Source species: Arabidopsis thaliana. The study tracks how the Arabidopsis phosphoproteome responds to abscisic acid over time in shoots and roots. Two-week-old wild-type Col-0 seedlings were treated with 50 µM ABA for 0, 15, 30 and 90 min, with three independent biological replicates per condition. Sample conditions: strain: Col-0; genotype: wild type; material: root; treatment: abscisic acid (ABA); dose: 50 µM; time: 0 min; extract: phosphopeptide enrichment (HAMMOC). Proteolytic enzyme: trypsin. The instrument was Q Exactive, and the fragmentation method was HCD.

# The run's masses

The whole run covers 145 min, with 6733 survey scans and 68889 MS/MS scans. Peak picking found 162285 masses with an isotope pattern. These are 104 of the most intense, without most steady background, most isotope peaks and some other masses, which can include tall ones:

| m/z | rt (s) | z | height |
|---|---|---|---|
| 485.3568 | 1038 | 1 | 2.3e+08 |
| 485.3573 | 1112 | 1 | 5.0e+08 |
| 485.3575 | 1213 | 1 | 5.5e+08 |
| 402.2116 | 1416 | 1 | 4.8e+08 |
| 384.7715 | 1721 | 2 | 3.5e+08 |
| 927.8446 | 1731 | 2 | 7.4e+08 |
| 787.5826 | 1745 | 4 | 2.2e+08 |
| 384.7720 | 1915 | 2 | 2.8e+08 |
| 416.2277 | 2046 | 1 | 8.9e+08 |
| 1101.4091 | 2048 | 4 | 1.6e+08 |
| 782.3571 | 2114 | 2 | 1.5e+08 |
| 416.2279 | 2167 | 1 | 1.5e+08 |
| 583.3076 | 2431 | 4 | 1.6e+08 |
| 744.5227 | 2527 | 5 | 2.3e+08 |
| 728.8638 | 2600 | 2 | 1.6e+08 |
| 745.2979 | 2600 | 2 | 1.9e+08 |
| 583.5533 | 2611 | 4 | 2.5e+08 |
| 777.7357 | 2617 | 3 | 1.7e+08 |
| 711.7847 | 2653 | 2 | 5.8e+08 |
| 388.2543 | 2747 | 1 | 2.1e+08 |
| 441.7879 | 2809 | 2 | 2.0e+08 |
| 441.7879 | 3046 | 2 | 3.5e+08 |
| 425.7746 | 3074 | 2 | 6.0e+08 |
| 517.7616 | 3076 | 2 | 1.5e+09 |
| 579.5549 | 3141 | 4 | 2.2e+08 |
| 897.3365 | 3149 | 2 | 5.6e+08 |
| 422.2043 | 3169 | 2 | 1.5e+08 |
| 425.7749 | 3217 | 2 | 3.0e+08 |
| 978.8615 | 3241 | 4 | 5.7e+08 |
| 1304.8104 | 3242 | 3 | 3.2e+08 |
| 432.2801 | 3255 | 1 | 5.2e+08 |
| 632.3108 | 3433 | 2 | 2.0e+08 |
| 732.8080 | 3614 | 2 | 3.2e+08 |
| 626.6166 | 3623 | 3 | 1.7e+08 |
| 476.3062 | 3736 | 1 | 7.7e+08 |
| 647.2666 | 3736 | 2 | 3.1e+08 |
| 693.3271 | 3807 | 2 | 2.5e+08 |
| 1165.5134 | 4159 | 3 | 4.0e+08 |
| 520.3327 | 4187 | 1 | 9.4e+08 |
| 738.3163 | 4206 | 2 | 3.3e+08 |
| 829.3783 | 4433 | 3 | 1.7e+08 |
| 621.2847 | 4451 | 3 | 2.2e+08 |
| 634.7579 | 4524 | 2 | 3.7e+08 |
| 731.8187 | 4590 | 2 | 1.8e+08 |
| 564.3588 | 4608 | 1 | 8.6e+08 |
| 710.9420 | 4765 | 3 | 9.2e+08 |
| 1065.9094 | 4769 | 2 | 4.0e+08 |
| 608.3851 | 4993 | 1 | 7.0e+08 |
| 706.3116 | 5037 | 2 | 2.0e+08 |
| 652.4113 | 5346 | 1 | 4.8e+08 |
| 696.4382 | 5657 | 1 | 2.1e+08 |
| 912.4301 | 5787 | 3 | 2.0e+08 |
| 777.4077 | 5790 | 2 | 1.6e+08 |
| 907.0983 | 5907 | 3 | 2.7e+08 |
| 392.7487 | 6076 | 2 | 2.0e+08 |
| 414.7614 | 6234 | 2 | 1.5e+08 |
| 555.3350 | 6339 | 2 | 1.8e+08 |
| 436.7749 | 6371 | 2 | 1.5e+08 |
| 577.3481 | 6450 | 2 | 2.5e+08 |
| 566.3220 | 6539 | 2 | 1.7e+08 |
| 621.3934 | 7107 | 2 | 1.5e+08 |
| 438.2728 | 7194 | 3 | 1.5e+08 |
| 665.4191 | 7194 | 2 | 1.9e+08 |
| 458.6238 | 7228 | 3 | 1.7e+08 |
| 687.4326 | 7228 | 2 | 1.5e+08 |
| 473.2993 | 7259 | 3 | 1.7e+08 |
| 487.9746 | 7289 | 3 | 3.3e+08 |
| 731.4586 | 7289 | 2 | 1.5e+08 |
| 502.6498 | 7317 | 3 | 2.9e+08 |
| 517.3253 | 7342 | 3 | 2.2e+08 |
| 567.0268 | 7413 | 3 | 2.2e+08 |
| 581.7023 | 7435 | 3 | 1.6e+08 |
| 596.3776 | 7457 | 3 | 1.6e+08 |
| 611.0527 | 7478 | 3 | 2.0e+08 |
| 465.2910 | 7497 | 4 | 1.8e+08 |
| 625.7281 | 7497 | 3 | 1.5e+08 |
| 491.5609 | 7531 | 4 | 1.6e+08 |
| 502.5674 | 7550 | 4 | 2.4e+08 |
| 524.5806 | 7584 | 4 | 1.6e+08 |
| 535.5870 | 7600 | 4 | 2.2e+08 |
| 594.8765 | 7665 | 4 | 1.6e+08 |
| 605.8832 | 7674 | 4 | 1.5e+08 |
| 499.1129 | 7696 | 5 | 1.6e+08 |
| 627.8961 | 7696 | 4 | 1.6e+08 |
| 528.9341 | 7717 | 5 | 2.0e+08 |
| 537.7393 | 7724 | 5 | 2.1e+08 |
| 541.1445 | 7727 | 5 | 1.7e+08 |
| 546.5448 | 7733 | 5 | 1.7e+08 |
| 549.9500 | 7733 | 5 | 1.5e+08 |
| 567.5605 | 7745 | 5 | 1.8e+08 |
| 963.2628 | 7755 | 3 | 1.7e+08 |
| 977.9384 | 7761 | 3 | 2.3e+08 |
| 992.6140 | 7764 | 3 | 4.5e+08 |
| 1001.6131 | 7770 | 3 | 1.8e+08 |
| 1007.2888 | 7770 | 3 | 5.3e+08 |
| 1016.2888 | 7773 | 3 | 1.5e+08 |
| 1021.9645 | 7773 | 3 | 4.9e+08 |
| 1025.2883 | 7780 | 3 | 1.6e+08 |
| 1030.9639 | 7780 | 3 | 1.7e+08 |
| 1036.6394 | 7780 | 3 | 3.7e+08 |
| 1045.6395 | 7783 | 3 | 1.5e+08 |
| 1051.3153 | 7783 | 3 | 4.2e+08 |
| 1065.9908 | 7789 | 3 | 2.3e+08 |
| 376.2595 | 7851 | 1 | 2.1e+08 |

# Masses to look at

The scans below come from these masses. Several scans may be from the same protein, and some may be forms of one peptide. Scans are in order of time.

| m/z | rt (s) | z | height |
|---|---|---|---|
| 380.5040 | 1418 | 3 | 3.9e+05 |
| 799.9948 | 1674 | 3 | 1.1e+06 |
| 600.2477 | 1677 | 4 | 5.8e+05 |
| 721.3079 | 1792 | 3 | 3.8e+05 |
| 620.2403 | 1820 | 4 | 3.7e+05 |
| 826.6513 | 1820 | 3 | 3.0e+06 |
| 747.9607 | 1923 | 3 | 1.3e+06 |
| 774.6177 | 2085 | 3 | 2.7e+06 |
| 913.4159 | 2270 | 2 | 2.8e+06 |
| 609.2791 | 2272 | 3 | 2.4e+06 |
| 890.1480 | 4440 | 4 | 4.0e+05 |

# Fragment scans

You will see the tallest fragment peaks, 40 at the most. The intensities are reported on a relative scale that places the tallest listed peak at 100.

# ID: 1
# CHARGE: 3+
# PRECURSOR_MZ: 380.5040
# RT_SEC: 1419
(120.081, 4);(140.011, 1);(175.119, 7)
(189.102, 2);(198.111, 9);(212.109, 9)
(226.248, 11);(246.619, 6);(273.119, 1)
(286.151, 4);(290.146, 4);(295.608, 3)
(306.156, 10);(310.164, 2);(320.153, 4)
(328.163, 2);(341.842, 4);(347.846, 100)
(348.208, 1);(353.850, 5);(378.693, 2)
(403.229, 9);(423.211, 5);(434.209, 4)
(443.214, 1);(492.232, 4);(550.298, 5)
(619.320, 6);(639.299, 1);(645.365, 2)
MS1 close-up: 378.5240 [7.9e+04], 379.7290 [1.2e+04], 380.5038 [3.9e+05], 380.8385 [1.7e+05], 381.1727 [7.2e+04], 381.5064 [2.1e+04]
Potential peptides:
- REHS(+79.97)FLDR	0.99
From: Pre-mRNA-splicing factor (At3g49601, B3H6J5)
Peak labels: 175.119 y1; 290.146 y2; 403.229 y3; 550.298 y4; 286.151 b2; 423.211 b3; 212.109 b3++; 295.608 b4++; 273.119 y2-NH3; 619.320 y5-H3PO4; 310.164 y5-H3PO4++; 378.693 y6-H3PO4++; 443.214 y7-H3PO4++; 492.232 b4-H3PO4; 246.619 b4-H3PO4++; 639.299 b5-H3PO4; 320.153 b5-H3PO4++; 434.209 b7-H3PO4++; 347.846 precursor-H3PO4+++; 120.081 imm F

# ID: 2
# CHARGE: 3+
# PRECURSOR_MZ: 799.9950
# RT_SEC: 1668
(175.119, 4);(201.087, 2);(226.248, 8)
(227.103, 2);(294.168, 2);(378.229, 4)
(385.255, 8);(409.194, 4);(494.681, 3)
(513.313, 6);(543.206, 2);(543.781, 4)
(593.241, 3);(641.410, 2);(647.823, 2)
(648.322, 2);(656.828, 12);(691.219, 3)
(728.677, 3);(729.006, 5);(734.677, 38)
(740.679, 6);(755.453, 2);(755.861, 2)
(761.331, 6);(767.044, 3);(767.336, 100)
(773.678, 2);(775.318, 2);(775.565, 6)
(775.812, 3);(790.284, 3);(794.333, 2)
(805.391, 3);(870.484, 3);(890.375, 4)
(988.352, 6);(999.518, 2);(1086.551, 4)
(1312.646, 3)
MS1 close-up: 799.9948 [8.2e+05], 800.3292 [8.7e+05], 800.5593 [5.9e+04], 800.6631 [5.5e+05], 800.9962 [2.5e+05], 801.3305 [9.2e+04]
Potential peptides:
- RHDS(+79.97)DVS(+79.97)EPESEDNKQPLR	0.99
From: Pre-mRNA-splicing factor (At3g49601, B3H6J5)
Peak labels: 175.119 y1; 385.255 y3; 513.313 y4; 641.410 y5; 755.453 y6; 378.229 y6++; 870.484 y7; 999.518 y8; 1086.551 y9; 543.781 y9++; 1312.646 y11; 656.828 y11++; 294.168 b2; 409.194 b3; 691.219 b5; 790.284 b6; 647.823 y11-H2O++; 648.322 y11-NH3++; 755.861 y13-H3PO4++; 805.391 y14-H3PO4++; 593.241 b5-H3PO4; 988.352 b8-H3PO4; 494.681 b8-H3PO4++; 543.206 b9-H3PO4++; 767.336 precursor-H3PO4+++; 227.103 int EP

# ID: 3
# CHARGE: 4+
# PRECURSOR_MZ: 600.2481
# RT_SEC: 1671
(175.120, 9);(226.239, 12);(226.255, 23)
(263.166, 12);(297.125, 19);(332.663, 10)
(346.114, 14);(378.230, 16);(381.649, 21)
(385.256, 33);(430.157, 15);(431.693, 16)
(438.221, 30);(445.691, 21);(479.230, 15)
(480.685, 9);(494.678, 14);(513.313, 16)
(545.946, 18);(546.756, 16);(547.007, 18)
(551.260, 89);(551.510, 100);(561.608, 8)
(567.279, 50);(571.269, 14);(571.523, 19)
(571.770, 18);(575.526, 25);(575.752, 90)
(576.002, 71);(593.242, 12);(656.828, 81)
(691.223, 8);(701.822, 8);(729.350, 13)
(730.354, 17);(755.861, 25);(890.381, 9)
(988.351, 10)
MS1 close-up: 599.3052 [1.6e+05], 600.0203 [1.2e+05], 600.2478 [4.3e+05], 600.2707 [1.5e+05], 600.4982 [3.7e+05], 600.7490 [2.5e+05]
The same neutral mass as scan 2, at another charge and at about the same time. Recurring here: scan 2's b5, y1, y3, y4, y6++ and y11++.
Potential peptides:
- RHDS(+79.97)DVS(+79.97)EPESEDNKQPLR	0.90
From: Pre-mRNA-splicing factor (At3g49601, B3H6J5)
Peak labels: 175.120 y1; 385.256 y3; 513.313 y4; 378.230 y6++; 656.828 y11++; 438.221 y11+++; 691.223 b5; 346.114 b5++; 755.861 y13-H3PO4++; 593.242 b5-H3PO4; 297.125 b5-H3PO4++; 430.157 b7-H3PO4++; 988.351 b8-H3PO4; 494.678 b8-H3PO4++; 575.752 precursor-H3PO4++++; 576.002 precursor-H3PO4++++ isotope

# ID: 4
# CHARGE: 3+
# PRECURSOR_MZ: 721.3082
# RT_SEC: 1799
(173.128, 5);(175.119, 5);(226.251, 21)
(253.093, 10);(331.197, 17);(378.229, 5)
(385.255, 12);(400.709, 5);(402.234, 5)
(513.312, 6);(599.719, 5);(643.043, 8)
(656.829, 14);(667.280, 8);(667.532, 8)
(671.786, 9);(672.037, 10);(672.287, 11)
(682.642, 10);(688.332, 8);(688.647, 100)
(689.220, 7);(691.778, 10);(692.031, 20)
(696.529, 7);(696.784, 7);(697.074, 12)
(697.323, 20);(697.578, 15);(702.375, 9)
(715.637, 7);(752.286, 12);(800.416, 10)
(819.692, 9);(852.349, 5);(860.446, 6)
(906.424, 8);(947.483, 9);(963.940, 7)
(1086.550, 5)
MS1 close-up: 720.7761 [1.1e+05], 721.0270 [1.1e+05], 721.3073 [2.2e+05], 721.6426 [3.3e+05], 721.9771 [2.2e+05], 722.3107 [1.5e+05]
Potential peptides:
- HDS(+79.97)DVSEPESEDNKQPLR	0.45
- HDSDVS(+79.97)EPESEDNKQPLR	0.40
From: Pre-mRNA-splicing factor (At3g49601, B3H6J5)
Peak labels (best match): 175.119 y1; 385.255 y3; 513.312 y4; 378.229 y6++; 1086.550 y9; 656.829 y11++; 253.093 b2; 906.424 y16-H3PO4++; 963.940 y17-H3PO4++; 752.286 b7-H3PO4; 688.647 precursor-H3PO4+++; 715.637 precursor-NH3+++

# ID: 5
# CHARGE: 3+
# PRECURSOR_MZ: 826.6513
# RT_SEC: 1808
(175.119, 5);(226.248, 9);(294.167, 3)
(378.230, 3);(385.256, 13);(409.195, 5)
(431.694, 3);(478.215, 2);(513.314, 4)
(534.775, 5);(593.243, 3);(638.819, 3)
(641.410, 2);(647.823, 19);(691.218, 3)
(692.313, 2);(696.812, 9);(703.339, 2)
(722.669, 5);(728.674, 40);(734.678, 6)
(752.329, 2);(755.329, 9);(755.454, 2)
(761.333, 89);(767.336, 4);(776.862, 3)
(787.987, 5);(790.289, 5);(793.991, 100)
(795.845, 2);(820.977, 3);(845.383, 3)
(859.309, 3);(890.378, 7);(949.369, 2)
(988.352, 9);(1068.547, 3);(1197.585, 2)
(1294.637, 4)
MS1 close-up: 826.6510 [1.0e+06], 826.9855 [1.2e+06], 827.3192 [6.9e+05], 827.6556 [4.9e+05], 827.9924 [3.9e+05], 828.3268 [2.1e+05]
Compared with scan 3, this peptide measures about 79.97 Da heavier. Recurring here: scan 3's b5, y1, y3, y4 and y6++. Moved by the same mass, divided by the ion's charge: that scan's y11++ to 696.812.
Potential peptides:
- RHDS(+79.97)DVS(+79.97)EPES(+79.97)EDNKQPLR	0.98
From: Pre-mRNA-splicing factor (At3g49601, B3H6J5)
Peak labels: 175.119 y1; 385.256 y3; 513.314 y4; 641.410 y5; 755.454 y6; 378.230 y6++; 696.812 y11++; 761.333 y12++; 294.167 b2; 409.195 b3; 691.218 b5; 790.289 b6; 1068.547 y9-H3PO4; 534.775 y9-H3PO4++; 1197.585 y10-H3PO4; 1294.637 y11-H3PO4; 647.823 y11-H3PO4++; 752.329 y12-H2O++; 795.845 y13-H3PO4++; 845.383 y14-H3PO4++; 478.215 b4-H3PO4; 593.243 b5-H3PO4; 692.313 b6-H3PO4; 859.309 b7-H3PO4; 988.352 b8-H3PO4; 793.991 precursor-H3PO4+++; 820.977 precursor-NH3+++

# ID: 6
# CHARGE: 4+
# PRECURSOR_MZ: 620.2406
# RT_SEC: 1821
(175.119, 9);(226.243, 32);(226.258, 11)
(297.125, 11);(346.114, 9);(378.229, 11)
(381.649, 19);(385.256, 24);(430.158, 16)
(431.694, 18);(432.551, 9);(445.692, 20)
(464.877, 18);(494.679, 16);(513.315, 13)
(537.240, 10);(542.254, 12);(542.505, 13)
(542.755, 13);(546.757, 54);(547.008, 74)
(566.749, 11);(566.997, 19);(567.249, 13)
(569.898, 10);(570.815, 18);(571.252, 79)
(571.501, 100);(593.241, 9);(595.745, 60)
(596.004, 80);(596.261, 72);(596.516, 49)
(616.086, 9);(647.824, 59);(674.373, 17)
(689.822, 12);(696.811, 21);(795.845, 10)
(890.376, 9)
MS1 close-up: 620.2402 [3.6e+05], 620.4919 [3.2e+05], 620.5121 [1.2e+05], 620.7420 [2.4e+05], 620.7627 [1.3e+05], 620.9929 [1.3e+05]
Same neutral mass as scan 5, in a different charge state and at about the same time. The peaks in common include scan 5's y1, y3, y4, y6++ and y11++.
Potential peptides:
- RHDS(+79.97)DVS(+79.97)EPES(+79.97)EDNKQPLR	0.80
From: Pre-mRNA-splicing factor (At3g49601, B3H6J5), if the peptide is right
Peak labels: 175.119 y1; 385.256 y3; 513.315 y4; 378.229 y6++; 696.811 y11++; 464.877 y11+++; 346.114 b5++; 647.824 y11-H3PO4++; 795.845 y13-H3PO4++; 593.241 b5-H3PO4; 297.125 b5-H3PO4++; 430.158 b7-H3PO4++; 494.679 b8-H3PO4++; 595.745 precursor-H3PO4++++

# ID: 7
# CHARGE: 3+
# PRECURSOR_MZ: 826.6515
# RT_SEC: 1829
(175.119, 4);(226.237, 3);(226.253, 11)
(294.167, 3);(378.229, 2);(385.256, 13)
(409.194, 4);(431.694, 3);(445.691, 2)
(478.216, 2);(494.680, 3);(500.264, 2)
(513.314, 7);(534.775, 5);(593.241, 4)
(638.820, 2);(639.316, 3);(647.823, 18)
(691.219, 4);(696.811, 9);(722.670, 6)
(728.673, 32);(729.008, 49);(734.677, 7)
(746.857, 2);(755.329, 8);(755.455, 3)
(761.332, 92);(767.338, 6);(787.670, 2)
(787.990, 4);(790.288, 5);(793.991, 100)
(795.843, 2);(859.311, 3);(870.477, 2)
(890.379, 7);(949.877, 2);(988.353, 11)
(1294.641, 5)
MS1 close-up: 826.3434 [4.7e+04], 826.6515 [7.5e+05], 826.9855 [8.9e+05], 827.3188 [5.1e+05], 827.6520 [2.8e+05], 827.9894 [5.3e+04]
The same precursor as scan 5 and at about the same time. Recurring here: scan 5's b6, y1, y3, y4, y6, y6++, y11++ and y12++.
Potential peptides:
- RHDS(+79.97)DVS(+79.97)EPES(+79.97)EDNKQPLR	0.98
From: Pre-mRNA-splicing factor (At3g49601, B3H6J5)
Peak labels: 175.119 y1; 385.256 y3; 513.314 y4; 755.455 y6; 378.229 y6++; 870.477 y7; 500.264 y8++; 696.811 y11++; 761.332 y12++; 294.167 b2; 409.194 b3; 691.219 b5; 790.288 b6; 534.775 y9-H3PO4++; 1294.641 y11-H3PO4; 647.823 y11-H3PO4++; 795.843 y13-H3PO4++; 478.216 b4-H3PO4; 593.241 b5-H3PO4; 859.311 b7-H3PO4; 988.353 b8-H3PO4; 494.680 b8-H3PO4++; 793.991 precursor-H3PO4+++

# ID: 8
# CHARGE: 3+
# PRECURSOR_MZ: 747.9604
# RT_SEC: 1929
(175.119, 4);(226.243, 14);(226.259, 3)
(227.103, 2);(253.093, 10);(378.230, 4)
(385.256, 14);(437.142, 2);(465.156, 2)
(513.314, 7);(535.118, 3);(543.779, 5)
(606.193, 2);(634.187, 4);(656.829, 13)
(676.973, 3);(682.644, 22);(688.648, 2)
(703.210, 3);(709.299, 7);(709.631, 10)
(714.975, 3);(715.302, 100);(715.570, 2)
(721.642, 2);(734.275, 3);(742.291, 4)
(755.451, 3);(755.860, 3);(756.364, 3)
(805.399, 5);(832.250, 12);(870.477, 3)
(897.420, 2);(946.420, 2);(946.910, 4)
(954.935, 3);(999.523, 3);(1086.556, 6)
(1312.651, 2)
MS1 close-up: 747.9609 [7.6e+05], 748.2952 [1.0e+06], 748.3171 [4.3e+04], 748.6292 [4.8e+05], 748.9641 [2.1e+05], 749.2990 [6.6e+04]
Compared with scan 2, this peptide measures about 156.10 Da lighter. Recurring here: scan 2's y6, y6++, y7, y8, y9, y9++, y11 and y11++. Shifted by that mass: that scan's b3 to 253.093 (b2 here), b5 to 535.118 (b4 here), b6 to 634.187 (b5 here).
Potential peptides:
- HDS(+79.97)DVS(+79.97)EPESEDNKQPLR	0.99
From: Pre-mRNA-splicing factor (At3g49601, B3H6J5)
Peak labels: 175.119 y1; 385.256 y3; 513.314 y4; 755.451 y6; 378.230 y6++; 870.477 y7; 999.523 y8; 1086.556 y9; 543.779 y9++; 1312.651 y11; 656.829 y11++; 253.093 b2; 535.118 b4; 634.187 b5; 755.860 y13-H3PO4++; 805.399 y14-H3PO4++; 437.142 b4-H3PO4; 703.210 b6-H3PO4; 832.250 b7-H3PO4; 465.156 b8-H3PO4++; 606.193 a5; 715.302 precursor-H3PO4+++; 742.291 precursor-NH3+++; 227.103 int EP; 756.364 y13-H3PO4++ isotope

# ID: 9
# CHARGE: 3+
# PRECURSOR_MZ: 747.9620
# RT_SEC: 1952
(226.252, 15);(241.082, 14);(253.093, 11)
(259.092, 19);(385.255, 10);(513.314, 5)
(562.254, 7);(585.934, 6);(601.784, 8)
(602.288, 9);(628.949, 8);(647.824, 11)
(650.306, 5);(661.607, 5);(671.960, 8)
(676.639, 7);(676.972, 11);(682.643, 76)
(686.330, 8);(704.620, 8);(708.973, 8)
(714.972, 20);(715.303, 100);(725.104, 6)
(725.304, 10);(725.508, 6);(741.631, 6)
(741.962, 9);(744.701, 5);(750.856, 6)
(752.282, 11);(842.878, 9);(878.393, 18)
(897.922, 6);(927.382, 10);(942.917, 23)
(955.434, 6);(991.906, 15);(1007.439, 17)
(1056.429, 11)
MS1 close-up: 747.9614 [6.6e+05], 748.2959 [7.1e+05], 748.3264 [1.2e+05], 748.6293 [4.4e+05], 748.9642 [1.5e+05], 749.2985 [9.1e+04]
Potential peptides:
- HDS(+79.97)DVSEPES(+79.97)EDNKQPLR	0.35
- HDSDVS(+79.97)EPES(+79.97)EDNKQPLR	0.25
From: Pre-mRNA-splicing factor (At3g49601, B3H6J5), if the peptide is right
Peak labels (best match): 385.255 y3; 513.314 y4; 253.093 b2; 647.824 y11-H3PO4++; 752.282 b7-H3PO4; 715.303 precursor-H3PO4+++; 741.962 precursor-H2O+++

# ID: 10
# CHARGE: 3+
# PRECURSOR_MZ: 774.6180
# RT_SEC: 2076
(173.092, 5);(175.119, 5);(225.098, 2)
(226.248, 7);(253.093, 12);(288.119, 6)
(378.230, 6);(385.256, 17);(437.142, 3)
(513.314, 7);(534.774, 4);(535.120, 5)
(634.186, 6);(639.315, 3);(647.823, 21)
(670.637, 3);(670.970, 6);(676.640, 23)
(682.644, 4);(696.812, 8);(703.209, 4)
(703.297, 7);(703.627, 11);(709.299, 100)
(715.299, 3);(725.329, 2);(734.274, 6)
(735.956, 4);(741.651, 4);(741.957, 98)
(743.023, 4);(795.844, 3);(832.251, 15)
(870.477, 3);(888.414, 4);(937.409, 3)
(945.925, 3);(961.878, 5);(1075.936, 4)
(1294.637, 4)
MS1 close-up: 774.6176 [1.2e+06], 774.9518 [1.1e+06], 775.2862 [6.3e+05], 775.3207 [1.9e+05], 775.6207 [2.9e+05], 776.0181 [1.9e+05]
Against scan 8, this peptide measures about 79.97 Da heavier. Shared peaks include scan 8's b2, b4, b5, y1, y3, y4, y6++ and y7. Moved by the same mass, divided by the ion's charge: scan 8's y11++ to 696.812.
Potential peptides:
- HDS(+79.97)DVS(+79.97)EPES(+79.97)EDNKQPLR	0.98
From: Pre-mRNA-splicing factor (At3g49601, B3H6J5)
Peak labels: 175.119 y1; 385.256 y3; 513.314 y4; 378.230 y6++; 870.477 y7; 696.812 y11++; 253.093 b2; 535.120 b4; 634.186 b5; 534.774 y9-H3PO4++; 1294.637 y11-H3PO4; 647.823 y11-H3PO4++; 795.844 y13-H3PO4++; 437.142 b4-H3PO4; 703.209 b6-H3PO4; 832.251 b7-H3PO4; 225.098 a2; 741.957 precursor-H3PO4+++

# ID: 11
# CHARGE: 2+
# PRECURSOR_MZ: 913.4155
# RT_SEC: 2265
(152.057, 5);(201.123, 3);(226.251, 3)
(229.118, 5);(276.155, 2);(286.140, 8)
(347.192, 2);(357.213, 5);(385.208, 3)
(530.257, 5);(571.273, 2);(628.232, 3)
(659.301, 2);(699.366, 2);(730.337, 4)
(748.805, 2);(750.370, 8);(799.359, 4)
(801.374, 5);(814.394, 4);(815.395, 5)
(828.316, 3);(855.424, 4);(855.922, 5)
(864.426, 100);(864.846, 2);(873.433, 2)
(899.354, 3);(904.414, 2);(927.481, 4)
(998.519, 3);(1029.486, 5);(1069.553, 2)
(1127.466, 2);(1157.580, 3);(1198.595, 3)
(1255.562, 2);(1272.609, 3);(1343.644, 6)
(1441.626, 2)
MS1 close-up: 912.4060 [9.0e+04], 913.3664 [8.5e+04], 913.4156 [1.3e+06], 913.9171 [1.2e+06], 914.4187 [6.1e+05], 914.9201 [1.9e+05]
Potential peptides:
- VEGVADKDIAAEGGS(+79.97)AEK	0.99
From: non-specific serine/threonine protein kinase (AT9943_LOCUS10040, A0A7G2EM74)
Peak labels: 276.155 y2; 347.192 y3; 628.232 y6; 828.316 y8; 899.354 y9; 1127.466 y11; 1255.562 y12; 1441.626 y14; 799.359 y16++; 229.118 b2; 286.140 b3; 385.208 b4; 571.273 b6; 699.366 b7; 814.394 b8; 927.481 b9; 998.519 b10; 1069.553 b11; 1198.595 b12; 530.257 y6-H3PO4; 659.301 y7-H3PO4; 730.337 y8-H3PO4; 801.374 y9-H3PO4; 1029.486 y11-H3PO4; 1157.580 y12-H3PO4; 1272.609 y13-H3PO4; 1343.644 y14-H3PO4; 750.370 y16-H3PO4++; 201.123 a2; 357.213 a4; 864.426 precursor-H3PO4++; 904.414 precursor-H2O++; 815.395 b8 isotope

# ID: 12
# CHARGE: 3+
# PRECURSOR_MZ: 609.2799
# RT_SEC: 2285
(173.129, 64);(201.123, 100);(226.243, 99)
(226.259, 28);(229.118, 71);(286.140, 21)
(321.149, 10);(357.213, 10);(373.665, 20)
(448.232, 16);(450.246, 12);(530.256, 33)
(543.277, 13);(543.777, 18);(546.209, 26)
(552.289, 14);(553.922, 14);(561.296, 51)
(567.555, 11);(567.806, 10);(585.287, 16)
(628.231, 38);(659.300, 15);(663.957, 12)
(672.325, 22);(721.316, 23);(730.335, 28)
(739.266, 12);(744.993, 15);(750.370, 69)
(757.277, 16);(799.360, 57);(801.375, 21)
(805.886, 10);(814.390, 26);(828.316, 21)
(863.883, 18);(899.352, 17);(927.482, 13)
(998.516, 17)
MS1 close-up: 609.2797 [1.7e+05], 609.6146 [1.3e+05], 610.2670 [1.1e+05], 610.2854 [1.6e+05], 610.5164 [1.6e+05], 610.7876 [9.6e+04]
The same neutral mass as scan 11, in a different charge state and at about the same time. Recurring here: scan 11's b3, b8, b9, b10, y6, y8, y9 and y16++.
Potential peptides:
- VEGVADKDIAAEGGS(+79.97)AEK	0.99
From: non-specific serine/threonine protein kinase (AT9943_LOCUS10040, A0A7G2EM74)
Peak labels: 628.231 y6; 757.277 y7; 828.316 y8; 899.352 y9; 721.316 y14++; 799.360 y16++; 863.883 y17++; 229.118 b2; 286.140 b3; 814.390 b8; 927.482 b9; 998.516 b10; 530.256 y6-H3PO4; 659.300 y7-H3PO4; 739.266 y7-H2O; 730.335 y8-H3PO4; 801.375 y9-H3PO4; 672.325 y14-H3PO4++; 750.370 y16-H3PO4++; 201.123 a2; 357.213 int KDI

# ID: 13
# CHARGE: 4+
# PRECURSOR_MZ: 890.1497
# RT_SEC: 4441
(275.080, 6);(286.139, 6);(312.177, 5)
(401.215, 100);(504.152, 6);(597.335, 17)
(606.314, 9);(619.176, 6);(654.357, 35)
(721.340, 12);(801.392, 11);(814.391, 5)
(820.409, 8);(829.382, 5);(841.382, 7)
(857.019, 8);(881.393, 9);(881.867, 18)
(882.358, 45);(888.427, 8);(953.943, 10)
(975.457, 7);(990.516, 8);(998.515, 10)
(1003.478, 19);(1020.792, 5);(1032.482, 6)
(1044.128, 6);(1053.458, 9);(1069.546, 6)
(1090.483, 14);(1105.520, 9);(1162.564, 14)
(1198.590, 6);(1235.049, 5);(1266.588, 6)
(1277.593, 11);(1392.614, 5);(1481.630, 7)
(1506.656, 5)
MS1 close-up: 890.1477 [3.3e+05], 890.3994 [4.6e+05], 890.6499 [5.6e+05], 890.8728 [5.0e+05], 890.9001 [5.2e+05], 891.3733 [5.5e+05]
Compared with scan 12, the neutral mass is about 1731.75 Da heavier. The peaks in common include scan 12's b3, b8 and b10.
Potential peptides:
- VEGVADKDIAAEGGS(+79.97)AEKVVGM(+15.99)EEDSSM(+15.99)GPVPER	0.90
From: non-specific serine/threonine protein kinase (AT9943_LOCUS10040, A0A7G2EM74)
Peak labels: 401.215 y3; 597.335 y5; 654.357 y6; 801.392 y7; 888.427 y8; 975.457 y9; 1090.483 y10; 286.139 b3; 814.391 b8; 998.515 b10; 1069.546 b11; 1198.590 b12; 953.943 b19++; 1003.478 b20++

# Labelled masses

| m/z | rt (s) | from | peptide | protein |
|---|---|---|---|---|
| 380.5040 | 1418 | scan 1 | REHS(+79.97)FLDR | Pre-mRNA-splicing factor (B3H6J5) |
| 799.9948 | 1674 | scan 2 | RHDS(+79.97)DVS(+79.97)EPESEDNKQPLR | Pre-mRNA-splicing factor (B3H6J5) |
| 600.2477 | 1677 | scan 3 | RHDS(+79.97)DVS(+79.97)EPESEDNKQPLR | Pre-mRNA-splicing factor (B3H6J5) |
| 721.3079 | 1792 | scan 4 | HDS(+79.97)DVSEPESEDNKQPLR (site uncertain) | Pre-mRNA-splicing factor (B3H6J5) |
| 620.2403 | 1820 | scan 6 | RHDS(+79.97)DVS(+79.97)EPES(+79.97)EDNKQPLR (uncertain) | Pre-mRNA-splicing factor (B3H6J5), if the peptide is right |
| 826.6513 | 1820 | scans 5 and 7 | RHDS(+79.97)DVS(+79.97)EPES(+79.97)EDNKQPLR | Pre-mRNA-splicing factor (B3H6J5) |
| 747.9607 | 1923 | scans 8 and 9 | HDS(+79.97)DVS(+79.97)EPESEDNKQPLR | Pre-mRNA-splicing factor (B3H6J5) |
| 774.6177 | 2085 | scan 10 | HDS(+79.97)DVS(+79.97)EPES(+79.97)EDNKQPLR | Pre-mRNA-splicing factor (B3H6J5) |
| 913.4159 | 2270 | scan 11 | VEGVADKDIAAEGGS(+79.97)AEK | non-specific serine/threonine protein kinase (A0A7G2EM74) |
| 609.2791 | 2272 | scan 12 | VEGVADKDIAAEGGS(+79.97)AEK | non-specific serine/threonine protein kinase (A0A7G2EM74) |
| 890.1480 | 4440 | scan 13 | VEGVADKDIAAEGGS(+79.97)AEKVVGM(+15.99)EEDSSM(+15.99)GPVPER | non-specific serine/threonine protein kinase (A0A7G2EM74) |

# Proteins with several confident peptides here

- Scans 1, 2, 3, 4, 5, 7, 8 and 10: 3 peptides of Pre-mRNA-splicing factor (At3g49601, B3H6J5). These scans cover residues 168-175 and 338-356 of its 591 residues. Scans 6 and 9 may belong here too.
- Scans 11, 12 and 13: 2 peptides of non-specific serine/threonine protein kinase (AT9943_LOCUS10040, A0A7G2EM74). These scans cover residues 98-131 of its 709 residues.